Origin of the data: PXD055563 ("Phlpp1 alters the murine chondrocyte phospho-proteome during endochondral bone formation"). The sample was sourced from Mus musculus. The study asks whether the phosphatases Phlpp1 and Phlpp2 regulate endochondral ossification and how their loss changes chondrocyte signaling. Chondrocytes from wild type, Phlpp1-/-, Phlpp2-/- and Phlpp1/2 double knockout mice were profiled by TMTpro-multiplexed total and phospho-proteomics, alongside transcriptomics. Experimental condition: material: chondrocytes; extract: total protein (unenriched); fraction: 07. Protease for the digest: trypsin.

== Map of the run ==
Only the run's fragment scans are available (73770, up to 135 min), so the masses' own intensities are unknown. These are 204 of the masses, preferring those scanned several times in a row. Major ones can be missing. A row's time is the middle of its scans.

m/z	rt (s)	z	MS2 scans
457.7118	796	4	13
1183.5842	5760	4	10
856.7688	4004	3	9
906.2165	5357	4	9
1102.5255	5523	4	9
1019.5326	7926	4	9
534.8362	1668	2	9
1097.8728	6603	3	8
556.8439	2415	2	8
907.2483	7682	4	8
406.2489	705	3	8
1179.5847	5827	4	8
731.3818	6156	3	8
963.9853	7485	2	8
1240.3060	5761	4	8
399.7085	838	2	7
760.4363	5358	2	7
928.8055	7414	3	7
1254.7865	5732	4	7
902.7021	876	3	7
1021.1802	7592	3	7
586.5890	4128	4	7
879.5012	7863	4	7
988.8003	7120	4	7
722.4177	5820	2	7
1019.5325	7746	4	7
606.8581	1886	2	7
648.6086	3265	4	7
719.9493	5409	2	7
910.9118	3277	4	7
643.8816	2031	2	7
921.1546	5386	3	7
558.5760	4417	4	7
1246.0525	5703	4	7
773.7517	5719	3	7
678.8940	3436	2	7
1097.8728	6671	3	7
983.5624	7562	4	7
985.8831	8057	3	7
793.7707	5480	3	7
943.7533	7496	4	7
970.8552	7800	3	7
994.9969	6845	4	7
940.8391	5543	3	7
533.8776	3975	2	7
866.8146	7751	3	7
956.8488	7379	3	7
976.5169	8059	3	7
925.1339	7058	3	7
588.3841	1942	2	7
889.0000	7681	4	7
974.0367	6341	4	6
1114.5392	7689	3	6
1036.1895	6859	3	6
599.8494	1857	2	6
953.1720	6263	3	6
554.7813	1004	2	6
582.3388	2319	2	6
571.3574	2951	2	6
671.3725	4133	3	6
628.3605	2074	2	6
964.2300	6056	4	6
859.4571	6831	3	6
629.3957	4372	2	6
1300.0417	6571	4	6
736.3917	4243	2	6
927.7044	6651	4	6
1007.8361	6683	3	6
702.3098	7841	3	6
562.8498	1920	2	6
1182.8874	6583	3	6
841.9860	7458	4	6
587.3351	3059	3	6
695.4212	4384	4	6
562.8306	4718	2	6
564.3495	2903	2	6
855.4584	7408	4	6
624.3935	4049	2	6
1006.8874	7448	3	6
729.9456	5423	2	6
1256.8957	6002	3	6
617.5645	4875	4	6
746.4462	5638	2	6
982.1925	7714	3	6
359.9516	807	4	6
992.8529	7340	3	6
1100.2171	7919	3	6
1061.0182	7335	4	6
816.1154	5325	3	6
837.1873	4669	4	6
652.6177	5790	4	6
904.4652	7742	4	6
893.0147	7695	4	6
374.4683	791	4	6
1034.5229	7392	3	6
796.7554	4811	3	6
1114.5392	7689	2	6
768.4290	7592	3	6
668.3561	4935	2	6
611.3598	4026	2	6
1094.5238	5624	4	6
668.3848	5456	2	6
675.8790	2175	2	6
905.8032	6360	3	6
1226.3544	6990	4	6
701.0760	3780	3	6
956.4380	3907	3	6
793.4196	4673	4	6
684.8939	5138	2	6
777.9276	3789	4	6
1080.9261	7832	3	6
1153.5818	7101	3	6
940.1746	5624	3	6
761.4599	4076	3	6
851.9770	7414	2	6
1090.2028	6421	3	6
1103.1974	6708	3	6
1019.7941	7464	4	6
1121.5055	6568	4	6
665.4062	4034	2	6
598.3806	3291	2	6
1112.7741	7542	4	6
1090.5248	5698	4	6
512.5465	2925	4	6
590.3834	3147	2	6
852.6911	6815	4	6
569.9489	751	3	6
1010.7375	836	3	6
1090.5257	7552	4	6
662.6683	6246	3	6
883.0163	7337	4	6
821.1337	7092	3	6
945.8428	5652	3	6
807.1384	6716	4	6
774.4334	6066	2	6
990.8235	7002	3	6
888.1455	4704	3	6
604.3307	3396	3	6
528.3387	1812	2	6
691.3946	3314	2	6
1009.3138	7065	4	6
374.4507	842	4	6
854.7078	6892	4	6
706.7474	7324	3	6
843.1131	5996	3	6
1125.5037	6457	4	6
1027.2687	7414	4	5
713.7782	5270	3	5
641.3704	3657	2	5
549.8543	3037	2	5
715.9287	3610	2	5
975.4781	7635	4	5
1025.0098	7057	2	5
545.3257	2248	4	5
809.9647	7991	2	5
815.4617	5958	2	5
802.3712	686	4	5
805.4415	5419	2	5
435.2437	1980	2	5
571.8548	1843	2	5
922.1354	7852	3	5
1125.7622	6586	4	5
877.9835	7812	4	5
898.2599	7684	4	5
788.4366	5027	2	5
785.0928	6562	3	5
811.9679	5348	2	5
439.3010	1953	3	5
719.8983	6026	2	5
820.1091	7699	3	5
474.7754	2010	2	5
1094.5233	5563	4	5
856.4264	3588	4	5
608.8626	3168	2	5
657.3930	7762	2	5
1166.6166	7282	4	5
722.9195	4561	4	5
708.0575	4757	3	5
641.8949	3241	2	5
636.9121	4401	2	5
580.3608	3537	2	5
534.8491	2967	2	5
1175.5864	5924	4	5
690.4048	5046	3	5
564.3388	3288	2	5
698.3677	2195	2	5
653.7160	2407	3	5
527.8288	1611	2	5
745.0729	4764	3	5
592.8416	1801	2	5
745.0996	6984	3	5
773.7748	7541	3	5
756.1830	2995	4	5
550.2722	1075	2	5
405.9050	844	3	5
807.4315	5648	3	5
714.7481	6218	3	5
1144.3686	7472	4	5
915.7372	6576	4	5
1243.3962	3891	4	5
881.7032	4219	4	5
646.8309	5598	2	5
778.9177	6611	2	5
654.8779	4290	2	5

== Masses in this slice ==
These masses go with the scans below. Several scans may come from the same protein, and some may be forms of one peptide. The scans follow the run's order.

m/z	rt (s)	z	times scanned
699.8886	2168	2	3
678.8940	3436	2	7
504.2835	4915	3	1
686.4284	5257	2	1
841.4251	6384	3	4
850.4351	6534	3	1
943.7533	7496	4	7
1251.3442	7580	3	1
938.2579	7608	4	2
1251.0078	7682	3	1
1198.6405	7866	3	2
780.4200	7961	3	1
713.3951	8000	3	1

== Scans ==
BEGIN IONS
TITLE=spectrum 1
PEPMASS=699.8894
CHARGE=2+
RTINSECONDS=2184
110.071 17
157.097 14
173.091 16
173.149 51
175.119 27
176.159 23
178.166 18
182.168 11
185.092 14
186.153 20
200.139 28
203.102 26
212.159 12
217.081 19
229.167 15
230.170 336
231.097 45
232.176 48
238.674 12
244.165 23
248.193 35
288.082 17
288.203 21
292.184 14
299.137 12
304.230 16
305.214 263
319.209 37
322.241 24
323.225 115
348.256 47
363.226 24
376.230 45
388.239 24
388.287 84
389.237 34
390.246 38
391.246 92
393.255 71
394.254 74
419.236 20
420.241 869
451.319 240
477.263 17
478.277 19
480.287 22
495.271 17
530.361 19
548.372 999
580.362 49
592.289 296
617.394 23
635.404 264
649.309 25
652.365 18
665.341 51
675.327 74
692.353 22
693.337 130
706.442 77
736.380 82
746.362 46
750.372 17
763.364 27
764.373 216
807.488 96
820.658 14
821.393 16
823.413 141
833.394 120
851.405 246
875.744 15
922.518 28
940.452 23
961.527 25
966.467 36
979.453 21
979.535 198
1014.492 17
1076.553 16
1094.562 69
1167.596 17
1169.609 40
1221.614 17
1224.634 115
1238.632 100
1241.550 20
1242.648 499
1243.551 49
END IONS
Likeliest peptide: (tmtpro)-N(deam)GDTASPK(tmtpro)
Reliability: confident, 99%
Source protein: Protein disulfide-isomerase (P4hb, P09103)
Ions assigned: 451.319 (y1); 548.372 (y2); 635.404 (y3); 706.442 (y4); 807.488 (y5); 922.518 (y6); 979.535 (y7); 420.241 (b1); 477.263 (b2); 592.289 (b3); 693.337 (b4); 764.373 (b5); 851.405 (b6); 530.361 (y2-H2O); 617.394 (y3-H2O); 961.527 (y7-H2O); 675.327 (b4-H2O); 746.362 (b5-H2O); 833.394 (b6-H2O); 665.341 (a4); 736.380 (a5); 823.413 (a6); 157.097 (int(SP-CO)); 173.091 (int(TA)); 185.092 (int(SP)); 217.081 (int(DT)); 305.214 (intact tag)

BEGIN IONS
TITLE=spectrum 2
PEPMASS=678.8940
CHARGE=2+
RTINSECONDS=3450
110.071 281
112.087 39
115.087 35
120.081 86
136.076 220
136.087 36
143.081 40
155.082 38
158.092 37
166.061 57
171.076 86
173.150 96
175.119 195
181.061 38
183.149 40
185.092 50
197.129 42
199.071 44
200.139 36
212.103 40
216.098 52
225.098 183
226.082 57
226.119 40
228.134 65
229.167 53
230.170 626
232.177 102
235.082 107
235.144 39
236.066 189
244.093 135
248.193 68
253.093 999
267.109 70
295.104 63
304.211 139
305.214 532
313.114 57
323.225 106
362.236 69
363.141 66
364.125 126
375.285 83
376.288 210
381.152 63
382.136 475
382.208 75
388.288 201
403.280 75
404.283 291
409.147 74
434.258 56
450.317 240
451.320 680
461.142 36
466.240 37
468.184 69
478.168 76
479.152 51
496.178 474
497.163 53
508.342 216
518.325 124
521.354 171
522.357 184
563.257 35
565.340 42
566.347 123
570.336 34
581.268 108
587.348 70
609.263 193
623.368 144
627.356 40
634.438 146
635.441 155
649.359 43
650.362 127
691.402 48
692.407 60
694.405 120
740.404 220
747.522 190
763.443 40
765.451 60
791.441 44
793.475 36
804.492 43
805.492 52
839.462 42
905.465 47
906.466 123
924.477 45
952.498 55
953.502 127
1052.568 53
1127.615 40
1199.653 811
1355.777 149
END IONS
Likeliest peptide: DHENIIIAK(tmtpro)
Reliability: confident, 99%
Source protein: Protein disulfide-isomerase (P4hb, P09103)
Ions assigned: 451.320 (y1); 522.357 (y2); 635.441 (y3); 253.093 (b2); 382.136 (b3); 496.178 (b4); 609.263 (b5); 906.466 (b8); 235.082 (b2-H2O); 364.125 (b3-H2O); 478.168 (b4-H2O); 479.152 (b4-NH3); 225.098 (a2); 468.184 (a4); 581.268 (a5); 363.141 (int(HEN-H2O)); 381.152 (int(HEN)); 110.071 (H immonium); 305.214 (intact tag)

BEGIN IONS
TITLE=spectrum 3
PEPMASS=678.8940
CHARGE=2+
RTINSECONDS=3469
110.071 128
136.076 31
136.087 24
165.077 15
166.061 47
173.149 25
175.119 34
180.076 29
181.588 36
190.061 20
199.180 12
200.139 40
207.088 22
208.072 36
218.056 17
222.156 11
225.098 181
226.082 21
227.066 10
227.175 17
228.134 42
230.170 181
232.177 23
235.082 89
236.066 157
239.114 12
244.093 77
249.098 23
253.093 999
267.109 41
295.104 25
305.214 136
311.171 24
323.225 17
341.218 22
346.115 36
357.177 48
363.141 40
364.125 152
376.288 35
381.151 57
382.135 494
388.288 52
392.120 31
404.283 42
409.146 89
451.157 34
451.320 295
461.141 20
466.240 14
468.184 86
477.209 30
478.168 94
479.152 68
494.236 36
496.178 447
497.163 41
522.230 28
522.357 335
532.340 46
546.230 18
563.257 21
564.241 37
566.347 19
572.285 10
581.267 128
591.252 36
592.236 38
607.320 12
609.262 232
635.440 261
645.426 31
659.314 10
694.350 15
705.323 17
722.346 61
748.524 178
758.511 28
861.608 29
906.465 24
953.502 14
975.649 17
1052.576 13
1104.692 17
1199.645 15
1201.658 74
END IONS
Same precursor as scan 2 and at about the same time. Shared peaks include that scan's b2, b3, b4, b5, b8, y1, y2 and y3.
Likeliest peptide: DHENIIIAK(tmtpro)
Reliability: confident, 99%
Source protein: Protein disulfide-isomerase (P4hb, P09103)
Ions assigned: 451.320 (y1); 522.357 (y2); 635.440 (y3); 748.524 (y4); 861.608 (y5); 975.649 (y6); 1104.692 (y7); 253.093 (b2); 382.135 (b3); 496.178 (b4); 609.262 (b5); 722.346 (b6); 906.465 (b8); 235.082 (b2-H2O); 364.125 (b3-H2O); 478.168 (b4-H2O); 479.152 (b4-NH3); 591.252 (b5-H2O); 592.236 (b5-NH3); 705.323 (b6-NH3); 225.098 (a2); 468.184 (a4); 581.267 (a5); 694.350 (a6); 199.180 (int(II-CO)); 200.139 (int(NI-CO)); 226.082 (int(EN-H2O)); 227.175 (int(II)); 228.134 (int(NI)); 239.114 (int(HE-CO)); 244.093 (int(EN)); 249.098 (int(HE-H2O)); 267.109 (int(HE)); 341.218 (int(NII)); 357.177 (int(ENI)); 363.141 (int(HEN-H2O)); 381.151 (int(HEN)); 494.236 (int(HENI)); 110.071 (H immonium); 305.214 (intact tag)

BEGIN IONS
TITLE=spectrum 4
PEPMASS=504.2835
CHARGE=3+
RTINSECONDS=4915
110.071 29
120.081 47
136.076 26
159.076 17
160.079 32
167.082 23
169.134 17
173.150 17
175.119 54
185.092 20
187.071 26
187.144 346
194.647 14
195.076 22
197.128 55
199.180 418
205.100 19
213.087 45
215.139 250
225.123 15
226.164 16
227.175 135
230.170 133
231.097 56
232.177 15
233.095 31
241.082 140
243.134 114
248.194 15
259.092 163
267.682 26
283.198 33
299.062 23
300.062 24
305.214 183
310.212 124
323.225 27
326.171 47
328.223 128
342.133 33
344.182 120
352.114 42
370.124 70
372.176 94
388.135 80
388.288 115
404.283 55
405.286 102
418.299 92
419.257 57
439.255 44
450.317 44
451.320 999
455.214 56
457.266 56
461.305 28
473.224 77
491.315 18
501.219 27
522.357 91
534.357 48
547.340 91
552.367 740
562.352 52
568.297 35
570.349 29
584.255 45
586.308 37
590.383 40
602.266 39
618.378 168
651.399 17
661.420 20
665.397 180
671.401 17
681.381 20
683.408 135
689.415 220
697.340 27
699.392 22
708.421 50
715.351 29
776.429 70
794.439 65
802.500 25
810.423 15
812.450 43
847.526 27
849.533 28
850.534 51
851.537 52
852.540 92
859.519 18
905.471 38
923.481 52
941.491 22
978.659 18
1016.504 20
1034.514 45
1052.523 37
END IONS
Likeliest peptide: LITLEEEMTK(tmtpro)
Reliability: confident, 98%
Source protein: Protein disulfide-isomerase (P4hb, P09103)
Ions assigned: 451.320 (y1); 226.164 (y1^2); 552.367 (y2); 683.408 (y3); 812.450 (y4); 941.491 (y5); 227.175 (b2); 328.223 (b3); 570.349 (b5); 699.392 (b6); 534.357 (y2-H2O); 267.682 (y2-H2O^2); 665.397 (y3-H2O); 794.439 (y4-H2O); 923.481 (y5-H2O); 1052.523 (y6-H2O); 310.212 (b3-H2O); 681.381 (b6-H2O); 810.423 (b7-H2O); 199.180 (a2); 671.401 (a6); 187.144 (int(IT-CO)); 197.128 (int(IT-H2O)); 205.100 (int(MT-CO)); 215.139 (int(IT)); 225.123 (int(LE-H2O)); 231.097 (int(EE-CO)); 233.095 (int(MT)); 241.082 (int(EE-H2O)); 243.134 (int(LE)); 259.092 (int(EE)); 326.171 (int(TLE-H2O)); 344.182 (int(TLE)); 370.124 (int(EEE-H2O)); 372.176 (int(LEE)); 388.135 (int(EEE)); 457.266 (int(ITLE)); 473.224 (int(TLEE)); 501.219 (int(LEEE)); 305.214 (intact tag)

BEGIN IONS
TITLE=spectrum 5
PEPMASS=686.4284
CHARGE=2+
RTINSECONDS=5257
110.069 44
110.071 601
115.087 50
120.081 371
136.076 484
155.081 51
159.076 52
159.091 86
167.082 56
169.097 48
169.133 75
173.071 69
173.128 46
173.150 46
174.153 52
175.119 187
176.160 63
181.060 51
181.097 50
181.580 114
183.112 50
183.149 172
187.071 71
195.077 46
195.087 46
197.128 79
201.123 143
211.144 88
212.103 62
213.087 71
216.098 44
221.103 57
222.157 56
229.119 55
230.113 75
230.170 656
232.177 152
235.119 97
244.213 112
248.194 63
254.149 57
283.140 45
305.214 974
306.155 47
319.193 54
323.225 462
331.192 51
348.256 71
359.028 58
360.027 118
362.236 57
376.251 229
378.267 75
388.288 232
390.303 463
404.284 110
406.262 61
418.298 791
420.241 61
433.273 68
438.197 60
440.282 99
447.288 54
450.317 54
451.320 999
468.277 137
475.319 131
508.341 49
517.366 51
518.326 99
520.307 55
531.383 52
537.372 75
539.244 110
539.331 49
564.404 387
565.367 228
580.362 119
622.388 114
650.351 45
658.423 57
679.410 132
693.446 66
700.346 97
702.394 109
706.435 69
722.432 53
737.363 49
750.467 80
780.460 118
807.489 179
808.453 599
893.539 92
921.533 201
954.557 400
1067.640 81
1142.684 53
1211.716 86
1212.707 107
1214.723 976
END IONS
Likeliest peptide: (tmtpro)-IFGGEIK(tmtpro)
Reliability: confident, 99%
Source protein: Protein disulfide-isomerase (P4hb, P09103)
Ions assigned: 451.320 (y1); 564.404 (y2); 693.446 (y3); 750.467 (y4); 807.489 (y5); 954.557 (y6); 418.298 (b1); 565.367 (b2); 622.388 (b3); 679.410 (b4); 808.453 (b5); 921.533 (b6); 390.303 (a1); 537.372 (a2); 780.460 (a5); 893.539 (a6); 120.081 (F immonium); 305.214 (intact tag)

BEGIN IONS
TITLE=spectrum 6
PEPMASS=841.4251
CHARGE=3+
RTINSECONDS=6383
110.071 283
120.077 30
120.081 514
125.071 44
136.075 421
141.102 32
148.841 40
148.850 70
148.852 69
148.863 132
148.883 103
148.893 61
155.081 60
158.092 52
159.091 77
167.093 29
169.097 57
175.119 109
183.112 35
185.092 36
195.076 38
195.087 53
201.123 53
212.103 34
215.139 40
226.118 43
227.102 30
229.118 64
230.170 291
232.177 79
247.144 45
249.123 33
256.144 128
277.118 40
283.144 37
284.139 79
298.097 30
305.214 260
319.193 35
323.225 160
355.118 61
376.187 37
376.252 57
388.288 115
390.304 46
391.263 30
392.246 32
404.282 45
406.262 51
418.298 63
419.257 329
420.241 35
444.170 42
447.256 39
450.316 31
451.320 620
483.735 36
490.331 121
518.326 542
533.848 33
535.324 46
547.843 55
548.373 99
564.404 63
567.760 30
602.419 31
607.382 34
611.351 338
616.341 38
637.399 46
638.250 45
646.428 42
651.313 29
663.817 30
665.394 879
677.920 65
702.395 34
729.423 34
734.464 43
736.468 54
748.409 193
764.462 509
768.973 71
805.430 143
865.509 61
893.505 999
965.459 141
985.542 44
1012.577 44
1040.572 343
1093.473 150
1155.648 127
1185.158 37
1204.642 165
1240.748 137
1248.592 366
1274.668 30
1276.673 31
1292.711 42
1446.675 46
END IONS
Likeliest peptide: (tmtpro)-NVFVEFYAPWC(cam)GHC(cam)K(tmtpro)
Reliability: confident, 99%
Source protein: Protein disulfide-isomerase (P4hb, P09103)
Ions assigned: 451.320 (y1); 611.351 (y2); 748.409 (y3); 805.430 (y4); 965.459 (y5); 1248.592 (y7); 419.257 (b1); 518.326 (b2); 665.394 (b3); 764.462 (b4); 893.505 (b5); 1040.572 (b6); 1274.668 (b8); 567.760 (y6-NH3^2); 391.263 (a1); 490.331 (a2); 637.399 (a3); 736.468 (a4); 865.509 (a5); 1012.577 (a6); 141.102 (int(AP-CO)); 167.093 (int(GH-CO)); 169.097 (int(AP)); 195.087 (int(GH)); 201.123 (int(VE-CO)); 229.118 (int(VE)); 247.144 (int(VF)); 249.123 (int(EF-CO)); 256.144 (int(PW-CO)); 277.118 (int(EF)); 284.139 (int(PW)); 298.097 (int(HC(cam))); 355.118 (int(C(cam)GH)); 376.187 (int(FVE)); 444.170 (int(PWC(cam))); 638.250 (int(PWC(cam)GH)); 110.071 (H immonium); 120.081 (F immonium); 136.075 (Y immonium); 159.091 (W immonium); 305.214 (intact tag)

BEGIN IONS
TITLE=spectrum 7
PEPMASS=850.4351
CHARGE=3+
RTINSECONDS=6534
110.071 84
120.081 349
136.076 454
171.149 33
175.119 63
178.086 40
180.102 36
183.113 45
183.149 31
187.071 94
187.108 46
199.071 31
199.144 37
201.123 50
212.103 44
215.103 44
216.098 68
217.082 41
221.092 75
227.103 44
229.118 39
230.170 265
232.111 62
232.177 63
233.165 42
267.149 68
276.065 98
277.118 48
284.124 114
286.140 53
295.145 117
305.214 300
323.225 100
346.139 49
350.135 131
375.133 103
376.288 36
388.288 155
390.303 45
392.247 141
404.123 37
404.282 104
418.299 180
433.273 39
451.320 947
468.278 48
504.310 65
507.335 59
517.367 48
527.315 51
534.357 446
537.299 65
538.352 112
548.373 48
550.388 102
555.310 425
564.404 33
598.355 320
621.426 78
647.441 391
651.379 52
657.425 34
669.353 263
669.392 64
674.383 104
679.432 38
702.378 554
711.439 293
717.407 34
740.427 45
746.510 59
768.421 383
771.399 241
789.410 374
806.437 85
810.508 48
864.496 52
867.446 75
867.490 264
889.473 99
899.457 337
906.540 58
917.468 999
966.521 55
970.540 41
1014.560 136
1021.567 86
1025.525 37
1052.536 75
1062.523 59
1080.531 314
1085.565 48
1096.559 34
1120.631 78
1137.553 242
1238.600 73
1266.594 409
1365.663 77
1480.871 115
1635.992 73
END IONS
Likeliest peptide: (tmtpro)-SYFSQYGEVVDC(cam)VIM(ox)K(tmtpro)
Reliability: confident, 99%
Source protein: DAZ-associated protein 1 (Dazap1, Q9JII5)
Ions assigned: 451.320 (y1); 598.355 (y2); 711.439 (y3); 810.508 (y4); 970.540 (y5); 1085.565 (y6); 392.247 (b1); 555.310 (b2); 702.378 (b3); 789.410 (b4); 917.468 (b5); 1080.531 (b6); 1137.553 (b7); 1266.594 (b8); 1365.663 (b9); 534.357 (y2-CH4SO); 647.441 (y3-CH4SO); 746.510 (y4-CH4SO); 906.540 (y5-CH4SO); 1021.567 (y6-CH4SO); 1120.631 (y7-CH4SO); 537.299 (b2-H2O); 771.399 (b4-H2O); 899.457 (b5-H2O); 1062.523 (b6-H2O); 527.315 (a2); 674.383 (a3); 889.473 (a5); 1052.536 (a6); 1238.600 (a8); 171.149 (int(VV-CO)); 187.071 (int(GE)); 187.108 (int(VD-CO)); 199.144 (int(VV)); 201.123 (int(EV-CO)); 215.103 (int(VD)); 216.098 (int(SQ)); 221.092 (int(YG)); 229.118 (int(EV)); 276.065 (int(DC(cam))); 286.140 (int(GEV)); 350.135 (int(YGE)); 375.133 (int(VDC(cam))); 120.081 (F immonium); 136.076 (Y immonium); 305.214 (intact tag)

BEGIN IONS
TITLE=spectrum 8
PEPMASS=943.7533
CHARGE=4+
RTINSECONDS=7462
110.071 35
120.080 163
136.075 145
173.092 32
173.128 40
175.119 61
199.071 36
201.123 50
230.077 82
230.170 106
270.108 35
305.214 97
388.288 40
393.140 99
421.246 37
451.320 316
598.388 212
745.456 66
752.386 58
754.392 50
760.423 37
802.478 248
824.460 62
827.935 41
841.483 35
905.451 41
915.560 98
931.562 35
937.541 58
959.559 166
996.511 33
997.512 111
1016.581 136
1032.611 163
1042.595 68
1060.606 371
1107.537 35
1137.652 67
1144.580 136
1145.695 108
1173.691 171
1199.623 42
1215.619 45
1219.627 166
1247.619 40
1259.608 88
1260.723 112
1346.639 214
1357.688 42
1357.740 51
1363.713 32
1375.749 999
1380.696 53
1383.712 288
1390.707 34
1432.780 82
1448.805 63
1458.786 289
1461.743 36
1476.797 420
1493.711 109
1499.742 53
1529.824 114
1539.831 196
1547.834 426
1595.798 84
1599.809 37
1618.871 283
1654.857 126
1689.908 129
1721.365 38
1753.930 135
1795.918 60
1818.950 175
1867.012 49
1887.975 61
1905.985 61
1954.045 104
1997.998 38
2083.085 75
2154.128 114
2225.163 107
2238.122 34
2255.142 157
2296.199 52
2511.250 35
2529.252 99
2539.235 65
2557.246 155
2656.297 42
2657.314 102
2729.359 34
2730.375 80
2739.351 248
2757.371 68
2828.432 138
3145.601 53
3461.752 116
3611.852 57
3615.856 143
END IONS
Likeliest peptide: (tmtpro)-RTGPAATTLSDTAAAESLVDSSEVTVIGFFK(tmtpro), carrying a sodium ion in place of a proton (+21.982 Da) at an undetermined site
Reliability: probable, 90%
Source protein: Protein disulfide-isomerase (P4hb, P09103)
Ions assigned: 451.320 (y1); 598.388 (y2); 745.456 (y3); 802.478 (y4); 915.560 (y5); 1654.857 (y12); 827.935 (y12^2); 1753.930 (y13); 1867.012 (y14); 1954.045 (y15); 2083.085 (y16); 2154.128 (y17); 2225.163 (y18); 2296.199 (y19); 959.559 (b7); 1060.606 (b8); 1173.691 (b9); 1260.723 (b10); 1375.749 (b11); 1476.797 (b12); 1547.834 (b13); 1618.871 (b14); 1689.908 (b15); 1818.950 (b16); 1905.985 (b17); 2255.142 (b20); 2657.314 (b24); 841.483 (b6-NH3); 421.246 (b6-NH3^2); 1042.595 (b8-H2O); 1357.740 (b11-H2O); 1458.786 (b12-H2O); 1529.824 (b13-H2O); 1887.975 (b17-H2O); 2238.122 (b20-NH3); 931.562 (a7); 1032.611 (a8); 1145.695 (a9); 1448.805 (a12); 173.092 (int(AT)); 173.128 (int(LS-CO)); 201.123 (int(LS)); 120.080 (F immonium); 305.214 (intact tag)

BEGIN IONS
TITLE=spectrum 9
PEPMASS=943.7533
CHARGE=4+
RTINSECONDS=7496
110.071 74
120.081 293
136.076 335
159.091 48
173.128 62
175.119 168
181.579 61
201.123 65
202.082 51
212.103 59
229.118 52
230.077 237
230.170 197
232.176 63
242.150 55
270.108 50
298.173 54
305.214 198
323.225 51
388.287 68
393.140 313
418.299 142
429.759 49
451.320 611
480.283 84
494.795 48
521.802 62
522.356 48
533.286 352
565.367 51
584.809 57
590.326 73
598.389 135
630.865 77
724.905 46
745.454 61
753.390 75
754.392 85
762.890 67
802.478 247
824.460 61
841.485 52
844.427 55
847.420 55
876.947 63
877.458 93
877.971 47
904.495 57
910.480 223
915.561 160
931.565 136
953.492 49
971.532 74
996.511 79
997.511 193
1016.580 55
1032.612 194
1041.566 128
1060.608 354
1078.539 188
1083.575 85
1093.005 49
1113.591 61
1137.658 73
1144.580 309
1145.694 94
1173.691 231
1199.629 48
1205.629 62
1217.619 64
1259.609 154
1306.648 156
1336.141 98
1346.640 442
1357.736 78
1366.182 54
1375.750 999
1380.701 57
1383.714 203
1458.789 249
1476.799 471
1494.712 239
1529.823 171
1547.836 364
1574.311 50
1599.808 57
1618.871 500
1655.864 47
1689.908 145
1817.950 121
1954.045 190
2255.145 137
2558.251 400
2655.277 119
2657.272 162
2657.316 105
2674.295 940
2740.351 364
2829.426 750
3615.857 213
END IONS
Same precursor as scan 8. The peaks in common include scan 8's b20, b24, y1, y2, y3, y4, y5 and y15.
Likeliest peptide: (tmtpro)-RTGPAATTLSDTAAAESLVDSSEVTVIGFFK(tmtpro) and a sodium ion in place of a proton (+21.982 Da), position not fixed by the fragments
Reliability: probable, 90%
Source protein: Protein disulfide-isomerase (P4hb, P09103)
Ions assigned: 451.320 (y1); 598.389 (y2); 745.454 (y3); 802.478 (y4); 915.561 (y5); 1954.045 (y15); 429.759 (b6^2); 480.283 (b7^2); 1060.608 (b8); 1173.691 (b9); 630.865 (b10^2); 1375.750 (b11); 1476.799 (b12); 1547.836 (b13); 1618.871 (b14); 1689.908 (b15); 953.492 (b17^2); 2255.145 (b20); 2558.251 (b23); 2657.316 (b24); 841.485 (b6-NH3); 521.802 (b8-H2O^2); 1357.736 (b11-H2O); 1458.789 (b12-H2O); 1529.823 (b13-H2O); 2740.351 (b25-H2O); 1032.612 (a8); 1145.694 (a9); 173.128 (int(LS-CO)); 201.123 (int(LS)); 229.118 (int(EV)); 120.081 (F immonium); 305.214 (intact tag)

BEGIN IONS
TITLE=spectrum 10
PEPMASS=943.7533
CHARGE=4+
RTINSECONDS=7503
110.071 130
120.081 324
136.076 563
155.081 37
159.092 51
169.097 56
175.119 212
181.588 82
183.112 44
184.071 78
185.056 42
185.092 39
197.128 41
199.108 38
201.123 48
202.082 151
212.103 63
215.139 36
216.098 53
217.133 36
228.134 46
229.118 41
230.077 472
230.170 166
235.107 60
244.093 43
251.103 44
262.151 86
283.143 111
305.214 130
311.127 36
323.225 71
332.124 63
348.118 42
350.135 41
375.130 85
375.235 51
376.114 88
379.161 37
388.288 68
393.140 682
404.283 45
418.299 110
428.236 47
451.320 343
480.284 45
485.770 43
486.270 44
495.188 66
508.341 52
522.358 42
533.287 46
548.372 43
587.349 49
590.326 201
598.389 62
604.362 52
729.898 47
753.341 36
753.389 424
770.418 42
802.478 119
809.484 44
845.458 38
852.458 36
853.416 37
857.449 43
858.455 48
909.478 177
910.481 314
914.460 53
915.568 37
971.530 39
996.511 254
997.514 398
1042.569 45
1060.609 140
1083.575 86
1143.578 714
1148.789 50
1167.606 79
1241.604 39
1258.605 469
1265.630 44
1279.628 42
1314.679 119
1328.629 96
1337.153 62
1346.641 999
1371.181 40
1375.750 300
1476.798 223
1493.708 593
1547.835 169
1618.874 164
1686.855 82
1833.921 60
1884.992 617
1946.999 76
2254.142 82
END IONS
Likeliest peptide: (tmtpro)-RTGPAATTLSDTAAAESLVDSSEVTVIGFFK(tmtpro) plus a sodium ion in place of a proton (+21.982 Da), site not determined
Reliability: possible, 40%
Source protein: Protein disulfide-isomerase (P4hb, P09103), if the peptide is right
Ions assigned: 451.320 (y1); 598.389 (y2); 802.478 (y4); 915.568 (y5); 770.418 (y11^2); 480.284 (b7^2); 1060.609 (b8); 587.349 (b9^2); 1375.750 (b11); 1476.798 (b12); 1547.835 (b13); 1618.874 (b14); 845.458 (b15^2); 1279.628 (b23^2); 729.898 (b12-H2O^2); 1371.181 (b25-NH3^2); 120.081 (F immonium); 305.214 (intact tag)

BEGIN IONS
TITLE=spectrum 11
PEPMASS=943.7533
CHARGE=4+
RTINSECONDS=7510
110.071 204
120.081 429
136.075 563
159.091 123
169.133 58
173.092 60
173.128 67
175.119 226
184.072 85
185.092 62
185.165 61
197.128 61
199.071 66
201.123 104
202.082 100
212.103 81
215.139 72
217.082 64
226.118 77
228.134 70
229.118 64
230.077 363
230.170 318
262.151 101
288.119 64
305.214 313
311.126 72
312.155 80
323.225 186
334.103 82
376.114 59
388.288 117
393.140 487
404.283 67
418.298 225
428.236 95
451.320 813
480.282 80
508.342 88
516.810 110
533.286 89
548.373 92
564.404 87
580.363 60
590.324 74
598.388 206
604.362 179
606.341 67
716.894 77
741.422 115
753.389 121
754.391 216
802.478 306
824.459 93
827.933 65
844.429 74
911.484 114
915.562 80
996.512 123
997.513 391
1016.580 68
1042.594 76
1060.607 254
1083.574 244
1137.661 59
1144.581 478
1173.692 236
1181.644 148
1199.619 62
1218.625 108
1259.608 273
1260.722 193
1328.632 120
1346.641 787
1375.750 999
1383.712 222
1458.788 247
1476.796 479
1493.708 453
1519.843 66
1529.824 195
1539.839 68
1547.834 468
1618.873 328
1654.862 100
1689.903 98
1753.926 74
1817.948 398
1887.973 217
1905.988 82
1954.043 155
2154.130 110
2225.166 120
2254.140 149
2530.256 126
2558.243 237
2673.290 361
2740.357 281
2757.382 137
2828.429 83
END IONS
The same precursor as scan 8. A modification may sit on another residue here, which would move the fragments between the two sites. Recurring here: that scan's y4, y5, y12, y12^2, y13, y15, y17 and y18.
Likeliest peptide: (tmtpro)-RTGPAATTLSDTAAAESLVDSSEVTVIGFFK(tmtpro) with a sodium ion in place of a proton (+21.982 Da) (unlocalised)
Reliability: probable, 90%
Source protein: Protein disulfide-isomerase (P4hb, P09103)
Ions assigned: 451.320 (y1); 598.388 (y2); 802.478 (y4); 915.562 (y5); 1539.839 (y11); 1654.862 (y12); 827.933 (y12^2); 1753.926 (y13); 1954.043 (y15); 2154.130 (y17); 2225.166 (y18); 480.282 (b7^2); 1060.607 (b8); 1173.692 (b9); 1260.722 (b10); 1375.750 (b11); 1476.796 (b12); 1547.834 (b13); 1618.873 (b14); 1689.903 (b15); 1905.988 (b17); 2558.243 (b23); 1042.594 (b8-H2O); 1458.788 (b12-H2O); 1529.824 (b13-H2O); 1887.973 (b17-H2O); 2740.357 (b25-H2O); 1519.843 (a13); 2530.256 (a23); 226.118 (int(GPA)); 288.119 (int(DTA)); 120.081 (F immonium); 305.214 (intact tag)

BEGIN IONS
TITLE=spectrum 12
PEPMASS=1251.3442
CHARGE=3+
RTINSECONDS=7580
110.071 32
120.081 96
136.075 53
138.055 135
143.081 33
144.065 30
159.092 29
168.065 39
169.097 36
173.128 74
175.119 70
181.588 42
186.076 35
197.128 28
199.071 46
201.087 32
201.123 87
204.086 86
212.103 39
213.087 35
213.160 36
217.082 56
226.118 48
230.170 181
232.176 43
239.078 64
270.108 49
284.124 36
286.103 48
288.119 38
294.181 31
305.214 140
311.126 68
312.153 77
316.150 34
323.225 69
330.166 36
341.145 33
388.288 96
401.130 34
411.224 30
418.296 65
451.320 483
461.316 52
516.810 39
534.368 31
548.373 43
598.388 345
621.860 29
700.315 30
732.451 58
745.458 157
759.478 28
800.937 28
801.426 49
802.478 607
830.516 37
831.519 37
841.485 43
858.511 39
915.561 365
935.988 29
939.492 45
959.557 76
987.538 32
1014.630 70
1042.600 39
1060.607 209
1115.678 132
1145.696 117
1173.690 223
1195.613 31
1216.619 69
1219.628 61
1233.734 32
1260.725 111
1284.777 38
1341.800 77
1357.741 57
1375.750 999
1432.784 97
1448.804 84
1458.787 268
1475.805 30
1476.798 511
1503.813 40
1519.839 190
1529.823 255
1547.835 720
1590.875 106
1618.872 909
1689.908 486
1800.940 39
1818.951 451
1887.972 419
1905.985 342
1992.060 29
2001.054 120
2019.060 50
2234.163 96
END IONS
Likeliest peptide: (tmtpro)-RTGPAATTLSDTAAAESLVDSSEVTVIGFFK(tmtpro) isolated at M+2
Reliability: confident, 99%
Source protein: Protein disulfide-isomerase (P4hb, P09103)
Ions assigned: 451.320 (y1); 598.388 (y2); 745.458 (y3); 802.478 (y4); 915.561 (y5); 1014.630 (y6); 1115.678 (y7); 461.316 (b1); 858.511 (b6); 959.557 (b7); 1060.607 (b8); 1173.690 (b9); 1260.725 (b10); 1375.750 (b11); 1476.798 (b12); 1547.835 (b13); 1618.872 (b14); 1689.908 (b15); 1818.951 (b16); 1905.985 (b17); 2019.060 (b18); 841.485 (b6-NH3); 1042.600 (b8-H2O); 621.860 (b10-H2O^2); 1357.741 (b11-H2O); 1458.787 (b12-H2O); 1529.823 (b13-H2O); 800.937 (b14-H2O^2); 801.426 (b14-NH3^2); 1800.940 (b16-H2O); 1887.972 (b17-H2O); 2001.054 (b18-H2O); 1195.613 (b22-NH3^2); 534.368 (a2); 830.516 (a6); 1145.696 (a9); 1448.804 (a12); 1519.839 (a13); 1590.875 (a14); 143.081 (int(AA)); 169.097 (int(PA)); 173.128 (int(LS-CO)); 199.071 (int(DT-H2O)); 201.087 (int(AE)); 201.123 (int(LS)); 213.160 (int(LV)); 217.082 (int(DT)); 226.118 (int(GPA)); 270.108 (int(DTA-H2O)); 288.119 (int(DTA)); 312.153 (int(ESL-H2O)); 316.150 (int(LSD)); 330.166 (int(ESL)); 120.081 (F immonium); 305.214 (intact tag); 831.519 (a6 M+1)

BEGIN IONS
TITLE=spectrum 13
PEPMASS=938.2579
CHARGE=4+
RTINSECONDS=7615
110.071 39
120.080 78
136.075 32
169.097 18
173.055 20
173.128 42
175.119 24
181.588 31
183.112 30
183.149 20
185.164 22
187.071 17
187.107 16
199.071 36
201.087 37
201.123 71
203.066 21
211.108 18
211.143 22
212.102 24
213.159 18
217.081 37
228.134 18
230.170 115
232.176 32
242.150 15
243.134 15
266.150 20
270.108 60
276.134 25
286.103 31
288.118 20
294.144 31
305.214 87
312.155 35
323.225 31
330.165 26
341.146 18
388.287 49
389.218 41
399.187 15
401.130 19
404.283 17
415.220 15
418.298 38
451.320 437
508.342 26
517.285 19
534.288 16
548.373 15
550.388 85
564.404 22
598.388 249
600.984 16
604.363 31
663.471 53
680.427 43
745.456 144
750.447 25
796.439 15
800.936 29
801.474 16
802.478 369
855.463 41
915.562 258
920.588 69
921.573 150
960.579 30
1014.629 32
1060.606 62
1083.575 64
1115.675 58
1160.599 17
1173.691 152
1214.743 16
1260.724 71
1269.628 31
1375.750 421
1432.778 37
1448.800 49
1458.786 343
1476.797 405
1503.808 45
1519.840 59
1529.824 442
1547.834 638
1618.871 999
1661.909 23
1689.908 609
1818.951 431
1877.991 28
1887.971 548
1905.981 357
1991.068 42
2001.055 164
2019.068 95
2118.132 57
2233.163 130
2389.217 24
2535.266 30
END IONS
Compared with scan 8, this peptide measures about 21.98 Da lighter. Shared peaks include that scan's b15, b16, b17, y1, y2, y3, y4 and y5. Moved by the same mass: that scan's b20 to 2233.163.
Likeliest peptide: (tmtpro)-RTGPAATTLSDTAAAESLVDSSEVTVIGFFK(tmtpro)
Reliability: confident, 99%
Source protein: Protein disulfide-isomerase (P4hb, P09103)
Ions assigned: 451.320 (y1); 598.388 (y2); 745.456 (y3); 802.478 (y4); 915.562 (y5); 1014.629 (y6); 1115.675 (y7); 1214.743 (y8); 1060.606 (b8); 1173.691 (b9); 1260.724 (b10); 1375.750 (b11); 1476.797 (b12); 1547.834 (b13); 1618.871 (b14); 1689.908 (b15); 1818.951 (b16); 1905.981 (b17); 2019.068 (b18); 2118.132 (b19); 2233.163 (b20); 1160.599 (b21^2); 1458.786 (b12-H2O); 1529.824 (b13-H2O); 800.936 (b14-H2O^2); 1887.971 (b17-H2O); 2001.055 (b18-H2O); 2389.217 (b22-H2O); 1448.800 (a12); 1519.840 (a13); 1661.909 (a15); 1877.991 (a17); 1991.068 (a18); 169.097 (int(PA)); 173.128 (int(LS-CO)); 183.112 (int(LS-H2O)); 185.164 (int(LV-CO)); 199.071 (int(DT-H2O)); 201.087 (int(AE)); 201.123 (int(LS)); 203.066 (int(SD)); 213.159 (int(LV)); 217.081 (int(DT)); 270.108 (int(DTA-H2O)); 288.118 (int(DTA)); 312.155 (int(ESL-H2O)); 330.165 (int(ESL)); 415.220 (int(SLVD)); 120.080 (F immonium); 305.214 (intact tag)

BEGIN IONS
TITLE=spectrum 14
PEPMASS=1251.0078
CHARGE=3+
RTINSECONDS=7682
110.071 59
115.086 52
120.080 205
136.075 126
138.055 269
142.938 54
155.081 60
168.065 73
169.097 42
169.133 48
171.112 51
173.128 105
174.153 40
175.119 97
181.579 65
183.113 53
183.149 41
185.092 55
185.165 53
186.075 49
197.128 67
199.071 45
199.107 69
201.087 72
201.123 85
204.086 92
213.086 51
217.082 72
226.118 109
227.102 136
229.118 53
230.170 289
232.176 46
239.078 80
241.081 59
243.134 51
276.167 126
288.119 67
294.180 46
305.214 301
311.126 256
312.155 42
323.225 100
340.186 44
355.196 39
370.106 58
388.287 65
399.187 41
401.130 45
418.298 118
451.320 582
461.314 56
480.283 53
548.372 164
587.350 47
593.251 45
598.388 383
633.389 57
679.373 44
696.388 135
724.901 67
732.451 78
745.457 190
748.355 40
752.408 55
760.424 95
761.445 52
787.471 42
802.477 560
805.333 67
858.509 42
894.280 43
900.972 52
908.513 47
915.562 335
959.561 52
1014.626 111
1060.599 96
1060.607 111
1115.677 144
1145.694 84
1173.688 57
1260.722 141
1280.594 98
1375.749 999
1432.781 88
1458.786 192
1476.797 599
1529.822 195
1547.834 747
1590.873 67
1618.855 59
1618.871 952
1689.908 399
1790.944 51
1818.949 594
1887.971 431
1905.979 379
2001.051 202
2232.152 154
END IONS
Likeliest peptide: (tmtpro)-RTGPAATTLSDTAAAESLVDSSEVTVIGFFK(tmtpro) isolated at M+1
Reliability: confident, 99%
Source protein: Protein disulfide-isomerase (P4hb, P09103)
Ions assigned: 451.320 (y1); 598.388 (y2); 745.457 (y3); 802.477 (y4); 915.562 (y5); 1014.626 (y6); 1115.677 (y7); 461.314 (b1); 787.471 (b5); 858.509 (b6); 959.561 (b7); 480.283 (b7^2); 1060.607 (b8); 1173.688 (b9); 587.350 (b9^2); 1260.722 (b10); 1375.749 (b11); 1476.797 (b12); 1547.834 (b13); 1618.871 (b14); 1689.908 (b15); 1818.949 (b16); 1905.979 (b17); 679.373 (b11-H2O^2); 1458.786 (b12-H2O); 1529.822 (b13-H2O); 900.972 (b16-H2O^2); 1887.971 (b17-H2O); 2001.051 (b18-H2O); 1145.694 (a9); 1590.873 (a14); 1790.944 (a16); 155.081 (int(GP)); 169.097 (int(PA)); 171.112 (int(IG)); 173.128 (int(LS-CO)); 183.113 (int(LS-H2O)); 199.071 (int(DT-H2O)); 201.087 (int(AE)); 201.123 (int(LS)); 217.082 (int(DT)); 226.118 (int(GPA)); 229.118 (int(EV)); 288.119 (int(DTA)); 120.080 (F immonium); 305.214 (intact tag)

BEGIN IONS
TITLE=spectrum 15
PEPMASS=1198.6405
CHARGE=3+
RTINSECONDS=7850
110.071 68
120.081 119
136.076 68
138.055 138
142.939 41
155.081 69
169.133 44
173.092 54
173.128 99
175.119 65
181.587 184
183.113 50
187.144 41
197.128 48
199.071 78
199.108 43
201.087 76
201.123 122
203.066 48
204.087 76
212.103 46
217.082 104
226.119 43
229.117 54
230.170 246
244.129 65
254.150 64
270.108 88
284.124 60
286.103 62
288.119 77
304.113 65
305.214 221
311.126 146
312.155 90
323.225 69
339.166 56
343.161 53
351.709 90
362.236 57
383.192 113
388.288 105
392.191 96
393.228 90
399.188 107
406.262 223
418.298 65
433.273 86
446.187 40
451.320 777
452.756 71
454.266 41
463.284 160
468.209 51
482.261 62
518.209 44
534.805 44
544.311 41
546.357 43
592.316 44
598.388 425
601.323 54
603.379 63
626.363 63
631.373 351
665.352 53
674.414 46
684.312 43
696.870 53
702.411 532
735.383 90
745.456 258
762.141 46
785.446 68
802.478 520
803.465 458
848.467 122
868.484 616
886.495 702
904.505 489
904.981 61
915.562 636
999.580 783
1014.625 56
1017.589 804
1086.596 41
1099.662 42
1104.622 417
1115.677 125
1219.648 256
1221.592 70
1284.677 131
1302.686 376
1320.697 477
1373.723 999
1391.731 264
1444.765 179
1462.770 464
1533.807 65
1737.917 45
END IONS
Relative to scan 13, this peptide measures about 156.10 Da lighter. The peaks in common include scan 13's y1, y2, y3, y4, y5, y6 and y7. Shifted by that mass: scan 13's b8 to 904.505 (b7 here), b9 to 1017.589 (b8 here), b10 to 1104.622 (b9 here), b11 to 1219.648 (b10 here), b12 to 1320.697 (b11 here).
Likeliest peptide: (tmtpro)-TGPAATTLSDTAAAESLVDSSEVTVIGFFK(tmtpro)
Reliability: confident, 99%
Source protein: Protein disulfide-isomerase (P4hb, P09103)
Ions assigned: 451.320 (y1); 598.388 (y2); 745.456 (y3); 802.478 (y4); 915.562 (y5); 1014.625 (y6); 1115.677 (y7); 406.262 (b1); 463.284 (b2); 631.373 (b4); 702.411 (b5); 803.465 (b6); 904.505 (b7); 1017.589 (b8); 1104.622 (b9); 1219.648 (b10); 1320.697 (b11); 1391.731 (b12); 1462.770 (b13); 1533.807 (b14); 393.228 (y4-NH3^2); 785.446 (b6-H2O); 886.495 (b7-H2O); 999.580 (b8-H2O); 1302.686 (b11-H2O); 1373.723 (b12-H2O); 1444.765 (b13-H2O); 603.379 (a4); 674.414 (a5); 155.081 (int(GP)); 173.092 (int(AT)); 173.128 (int(LS-CO)); 183.113 (int(LS-H2O)); 199.071 (int(DT-H2O)); 201.087 (int(AE)); 201.123 (int(LS)); 203.066 (int(SD)); 217.082 (int(DT)); 226.119 (int(GPA)); 229.117 (int(EV)); 244.129 (int(AAT)); 270.108 (int(DTA-H2O)); 286.103 (int(SDT-H2O)); 288.119 (int(DTA)); 304.113 (int(SDT)); 343.161 (int(AAAE)); 120.081 (F immonium); 305.214 (intact tag)

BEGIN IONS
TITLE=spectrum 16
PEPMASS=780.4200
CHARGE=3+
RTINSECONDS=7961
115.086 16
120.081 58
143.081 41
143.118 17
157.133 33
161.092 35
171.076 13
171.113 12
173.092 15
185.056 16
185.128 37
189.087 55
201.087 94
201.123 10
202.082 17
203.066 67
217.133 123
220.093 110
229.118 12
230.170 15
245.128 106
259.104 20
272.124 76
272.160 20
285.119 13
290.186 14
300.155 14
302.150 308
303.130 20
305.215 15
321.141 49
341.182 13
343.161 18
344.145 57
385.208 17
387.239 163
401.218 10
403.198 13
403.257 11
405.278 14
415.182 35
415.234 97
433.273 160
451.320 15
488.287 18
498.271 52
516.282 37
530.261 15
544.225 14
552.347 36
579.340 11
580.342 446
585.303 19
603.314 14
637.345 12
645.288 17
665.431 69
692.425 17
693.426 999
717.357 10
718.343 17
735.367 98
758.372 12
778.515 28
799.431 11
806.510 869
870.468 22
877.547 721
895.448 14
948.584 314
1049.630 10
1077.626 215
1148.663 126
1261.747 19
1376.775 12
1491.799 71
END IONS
Likeliest peptide: (tmtpro)-QFLLAAEAIDDIPFGITSN
Reliability: confident, 99%
Source protein: Protein disulfide-isomerase (P4hb, P09103)
Ions assigned: 220.093 (y2); 321.141 (y3); 735.367 (y7); 433.273 (b1); 580.342 (b2); 693.426 (b3); 806.510 (b4); 877.547 (b5); 948.584 (b6); 1077.626 (b7); 1148.663 (b8); 1261.747 (b9); 1376.775 (b10); 1491.799 (b11); 202.082 (y2-H2O); 203.066 (y2-NH3); 303.130 (y3-H2O); 717.357 (y7-H2O); 718.343 (y7-NH3); 405.278 (a1); 552.347 (a2); 665.431 (a3); 778.515 (a4); 1049.630 (a7); 115.086 (int(AA-CO)); 143.081 (int(AA)); 143.118 (int(GI-CO)); 157.133 (int(LA-CO)); 161.092 (int(TS-CO)); 171.076 (int(TS-H2O)); 171.113 (int(GI)); 173.092 (int(AE-CO)); 185.128 (int(LA)); 189.087 (int(TS)); 201.087 (int(AE)); 201.123 (int(ID-CO)); 217.133 (int(PF-CO)); 229.118 (int(ID)); 245.128 (int(PF)); 272.124 (int(AAE)); 272.160 (int(GIT)); 300.155 (int(AID)); 302.150 (int(PFG)); 343.161 (int(AAEA)); 344.145 (int(IDD)); 385.208 (int(LAAE)); 415.182 (int(AIDD)); 415.234 (int(IPFG)); 516.282 (int(PFGIT)); 603.314 (int(PFGITS)); 120.081 (F immonium); 305.215 (intact tag)

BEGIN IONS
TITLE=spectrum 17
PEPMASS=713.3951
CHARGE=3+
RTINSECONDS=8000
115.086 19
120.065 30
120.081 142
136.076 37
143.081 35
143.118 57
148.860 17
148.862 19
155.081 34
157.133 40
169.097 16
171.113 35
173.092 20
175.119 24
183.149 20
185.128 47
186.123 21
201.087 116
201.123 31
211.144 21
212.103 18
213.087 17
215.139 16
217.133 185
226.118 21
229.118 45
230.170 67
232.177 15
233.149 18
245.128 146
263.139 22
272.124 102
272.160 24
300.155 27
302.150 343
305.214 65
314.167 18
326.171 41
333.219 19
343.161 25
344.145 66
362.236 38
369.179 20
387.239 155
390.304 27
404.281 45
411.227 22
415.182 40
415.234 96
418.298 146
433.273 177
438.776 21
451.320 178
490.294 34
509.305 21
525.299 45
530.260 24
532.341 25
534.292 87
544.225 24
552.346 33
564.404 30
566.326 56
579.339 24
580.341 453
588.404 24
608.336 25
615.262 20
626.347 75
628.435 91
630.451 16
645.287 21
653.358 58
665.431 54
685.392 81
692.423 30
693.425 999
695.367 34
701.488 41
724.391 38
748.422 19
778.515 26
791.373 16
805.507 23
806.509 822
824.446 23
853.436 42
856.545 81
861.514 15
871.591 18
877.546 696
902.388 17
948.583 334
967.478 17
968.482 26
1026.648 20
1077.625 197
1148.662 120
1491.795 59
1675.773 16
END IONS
Compared with scan 16, this peptide measures about 201.07 Da lighter. Shared peaks include that scan's b2, b3, b4, b5, b6, b7, b8 and b11. Moved by the same mass: that scan's y3 to 120.065 (y1 here), y7 to 534.292 (y5 here).
Likeliest peptide: (tmtpro)-QFLLAAEAIDDIPFGIT
Reliability: confident, 99%
Source protein: Protein disulfide-isomerase (P4hb, P09103)
Ions assigned: 120.065 (y1); 233.149 (y2); 534.292 (y5); 433.273 (b1); 580.341 (b2); 693.425 (b3); 806.509 (b4); 877.546 (b5); 948.583 (b6); 1077.625 (b7); 1148.662 (b8); 1491.795 (b11); 215.139 (y2-H2O); 272.160 (y3-H2O); 552.346 (a2); 665.431 (a3); 778.515 (a4); 115.086 (int(AA-CO)); 143.081 (int(AA)); 143.118 (int(GI-CO)); 157.133 (int(LA-CO)); 171.113 (int(GI)); 173.092 (int(AE-CO)); 183.149 (int(IP-CO)); 185.128 (int(LA)); 201.087 (int(AE)); 201.123 (int(ID-CO)); 211.144 (int(IP)); 217.133 (int(PF-CO)); 229.118 (int(ID)); 245.128 (int(PF)); 272.124 (int(AAE)); 300.155 (int(AID)); 302.150 (int(PFG)); 326.171 (int(DIP)); 343.161 (int(AAEA)); 344.145 (int(IDD)); 415.182 (int(AIDD)); 415.234 (int(IPFG)); 120.081 (F immonium); 305.214 (intact tag)

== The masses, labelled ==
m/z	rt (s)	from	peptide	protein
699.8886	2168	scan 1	(tmtpro)-N(deam)GDTASPK(tmtpro)	P4hb
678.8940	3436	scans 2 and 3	DHENIIIAK(tmtpro)	P4hb
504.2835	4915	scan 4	LITLEEEMTK(tmtpro)	P4hb
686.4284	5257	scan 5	(tmtpro)-IFGGEIK(tmtpro)	P4hb
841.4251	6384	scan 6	(tmtpro)-NVFVEFYAPWC(cam)GHC(cam)K(tmtpro)	P4hb
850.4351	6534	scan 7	(tmtpro)-SYFSQYGEVVDC(cam)VIM(ox)K(tmtpro)	Dazap1
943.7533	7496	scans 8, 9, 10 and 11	(tmtpro)-RTGPAATTLSDTAAAESLVDSSEVTVIGFFK(tmtpro) + a sodium ion in place of a proton (+21.982 Da) (site open)	P4hb
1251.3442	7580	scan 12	(tmtpro)-RTGPAATTLSDTAAAESLVDSSEVTVIGFFK(tmtpro) isolated at M+2	P4hb
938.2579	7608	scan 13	(tmtpro)-RTGPAATTLSDTAAAESLVDSSEVTVIGFFK(tmtpro)	P4hb
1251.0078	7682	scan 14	(tmtpro)-RTGPAATTLSDTAAAESLVDSSEVTVIGFFK(tmtpro) isolated at M+1	P4hb
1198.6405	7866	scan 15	(tmtpro)-TGPAATTLSDTAAAESLVDSSEVTVIGFFK(tmtpro)	P4hb
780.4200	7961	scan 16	(tmtpro)-QFLLAAEAIDDIPFGITSN	P4hb
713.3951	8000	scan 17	(tmtpro)-QFLLAAEAIDDIPFGIT	P4hb

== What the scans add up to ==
- Scans 1, 2, 3, 4, 5, 6, 8, 9, 11, 12, 13, 14, 15, 16 and 17: 9 peptides of Protein disulfide-isomerase (P4hb, P09103). These scans cover residues 109-116, 134-164, 173-191, 250-256, 319-328, 389-403 and 418-426 of its 509 residues. Scan 10 may belong here too.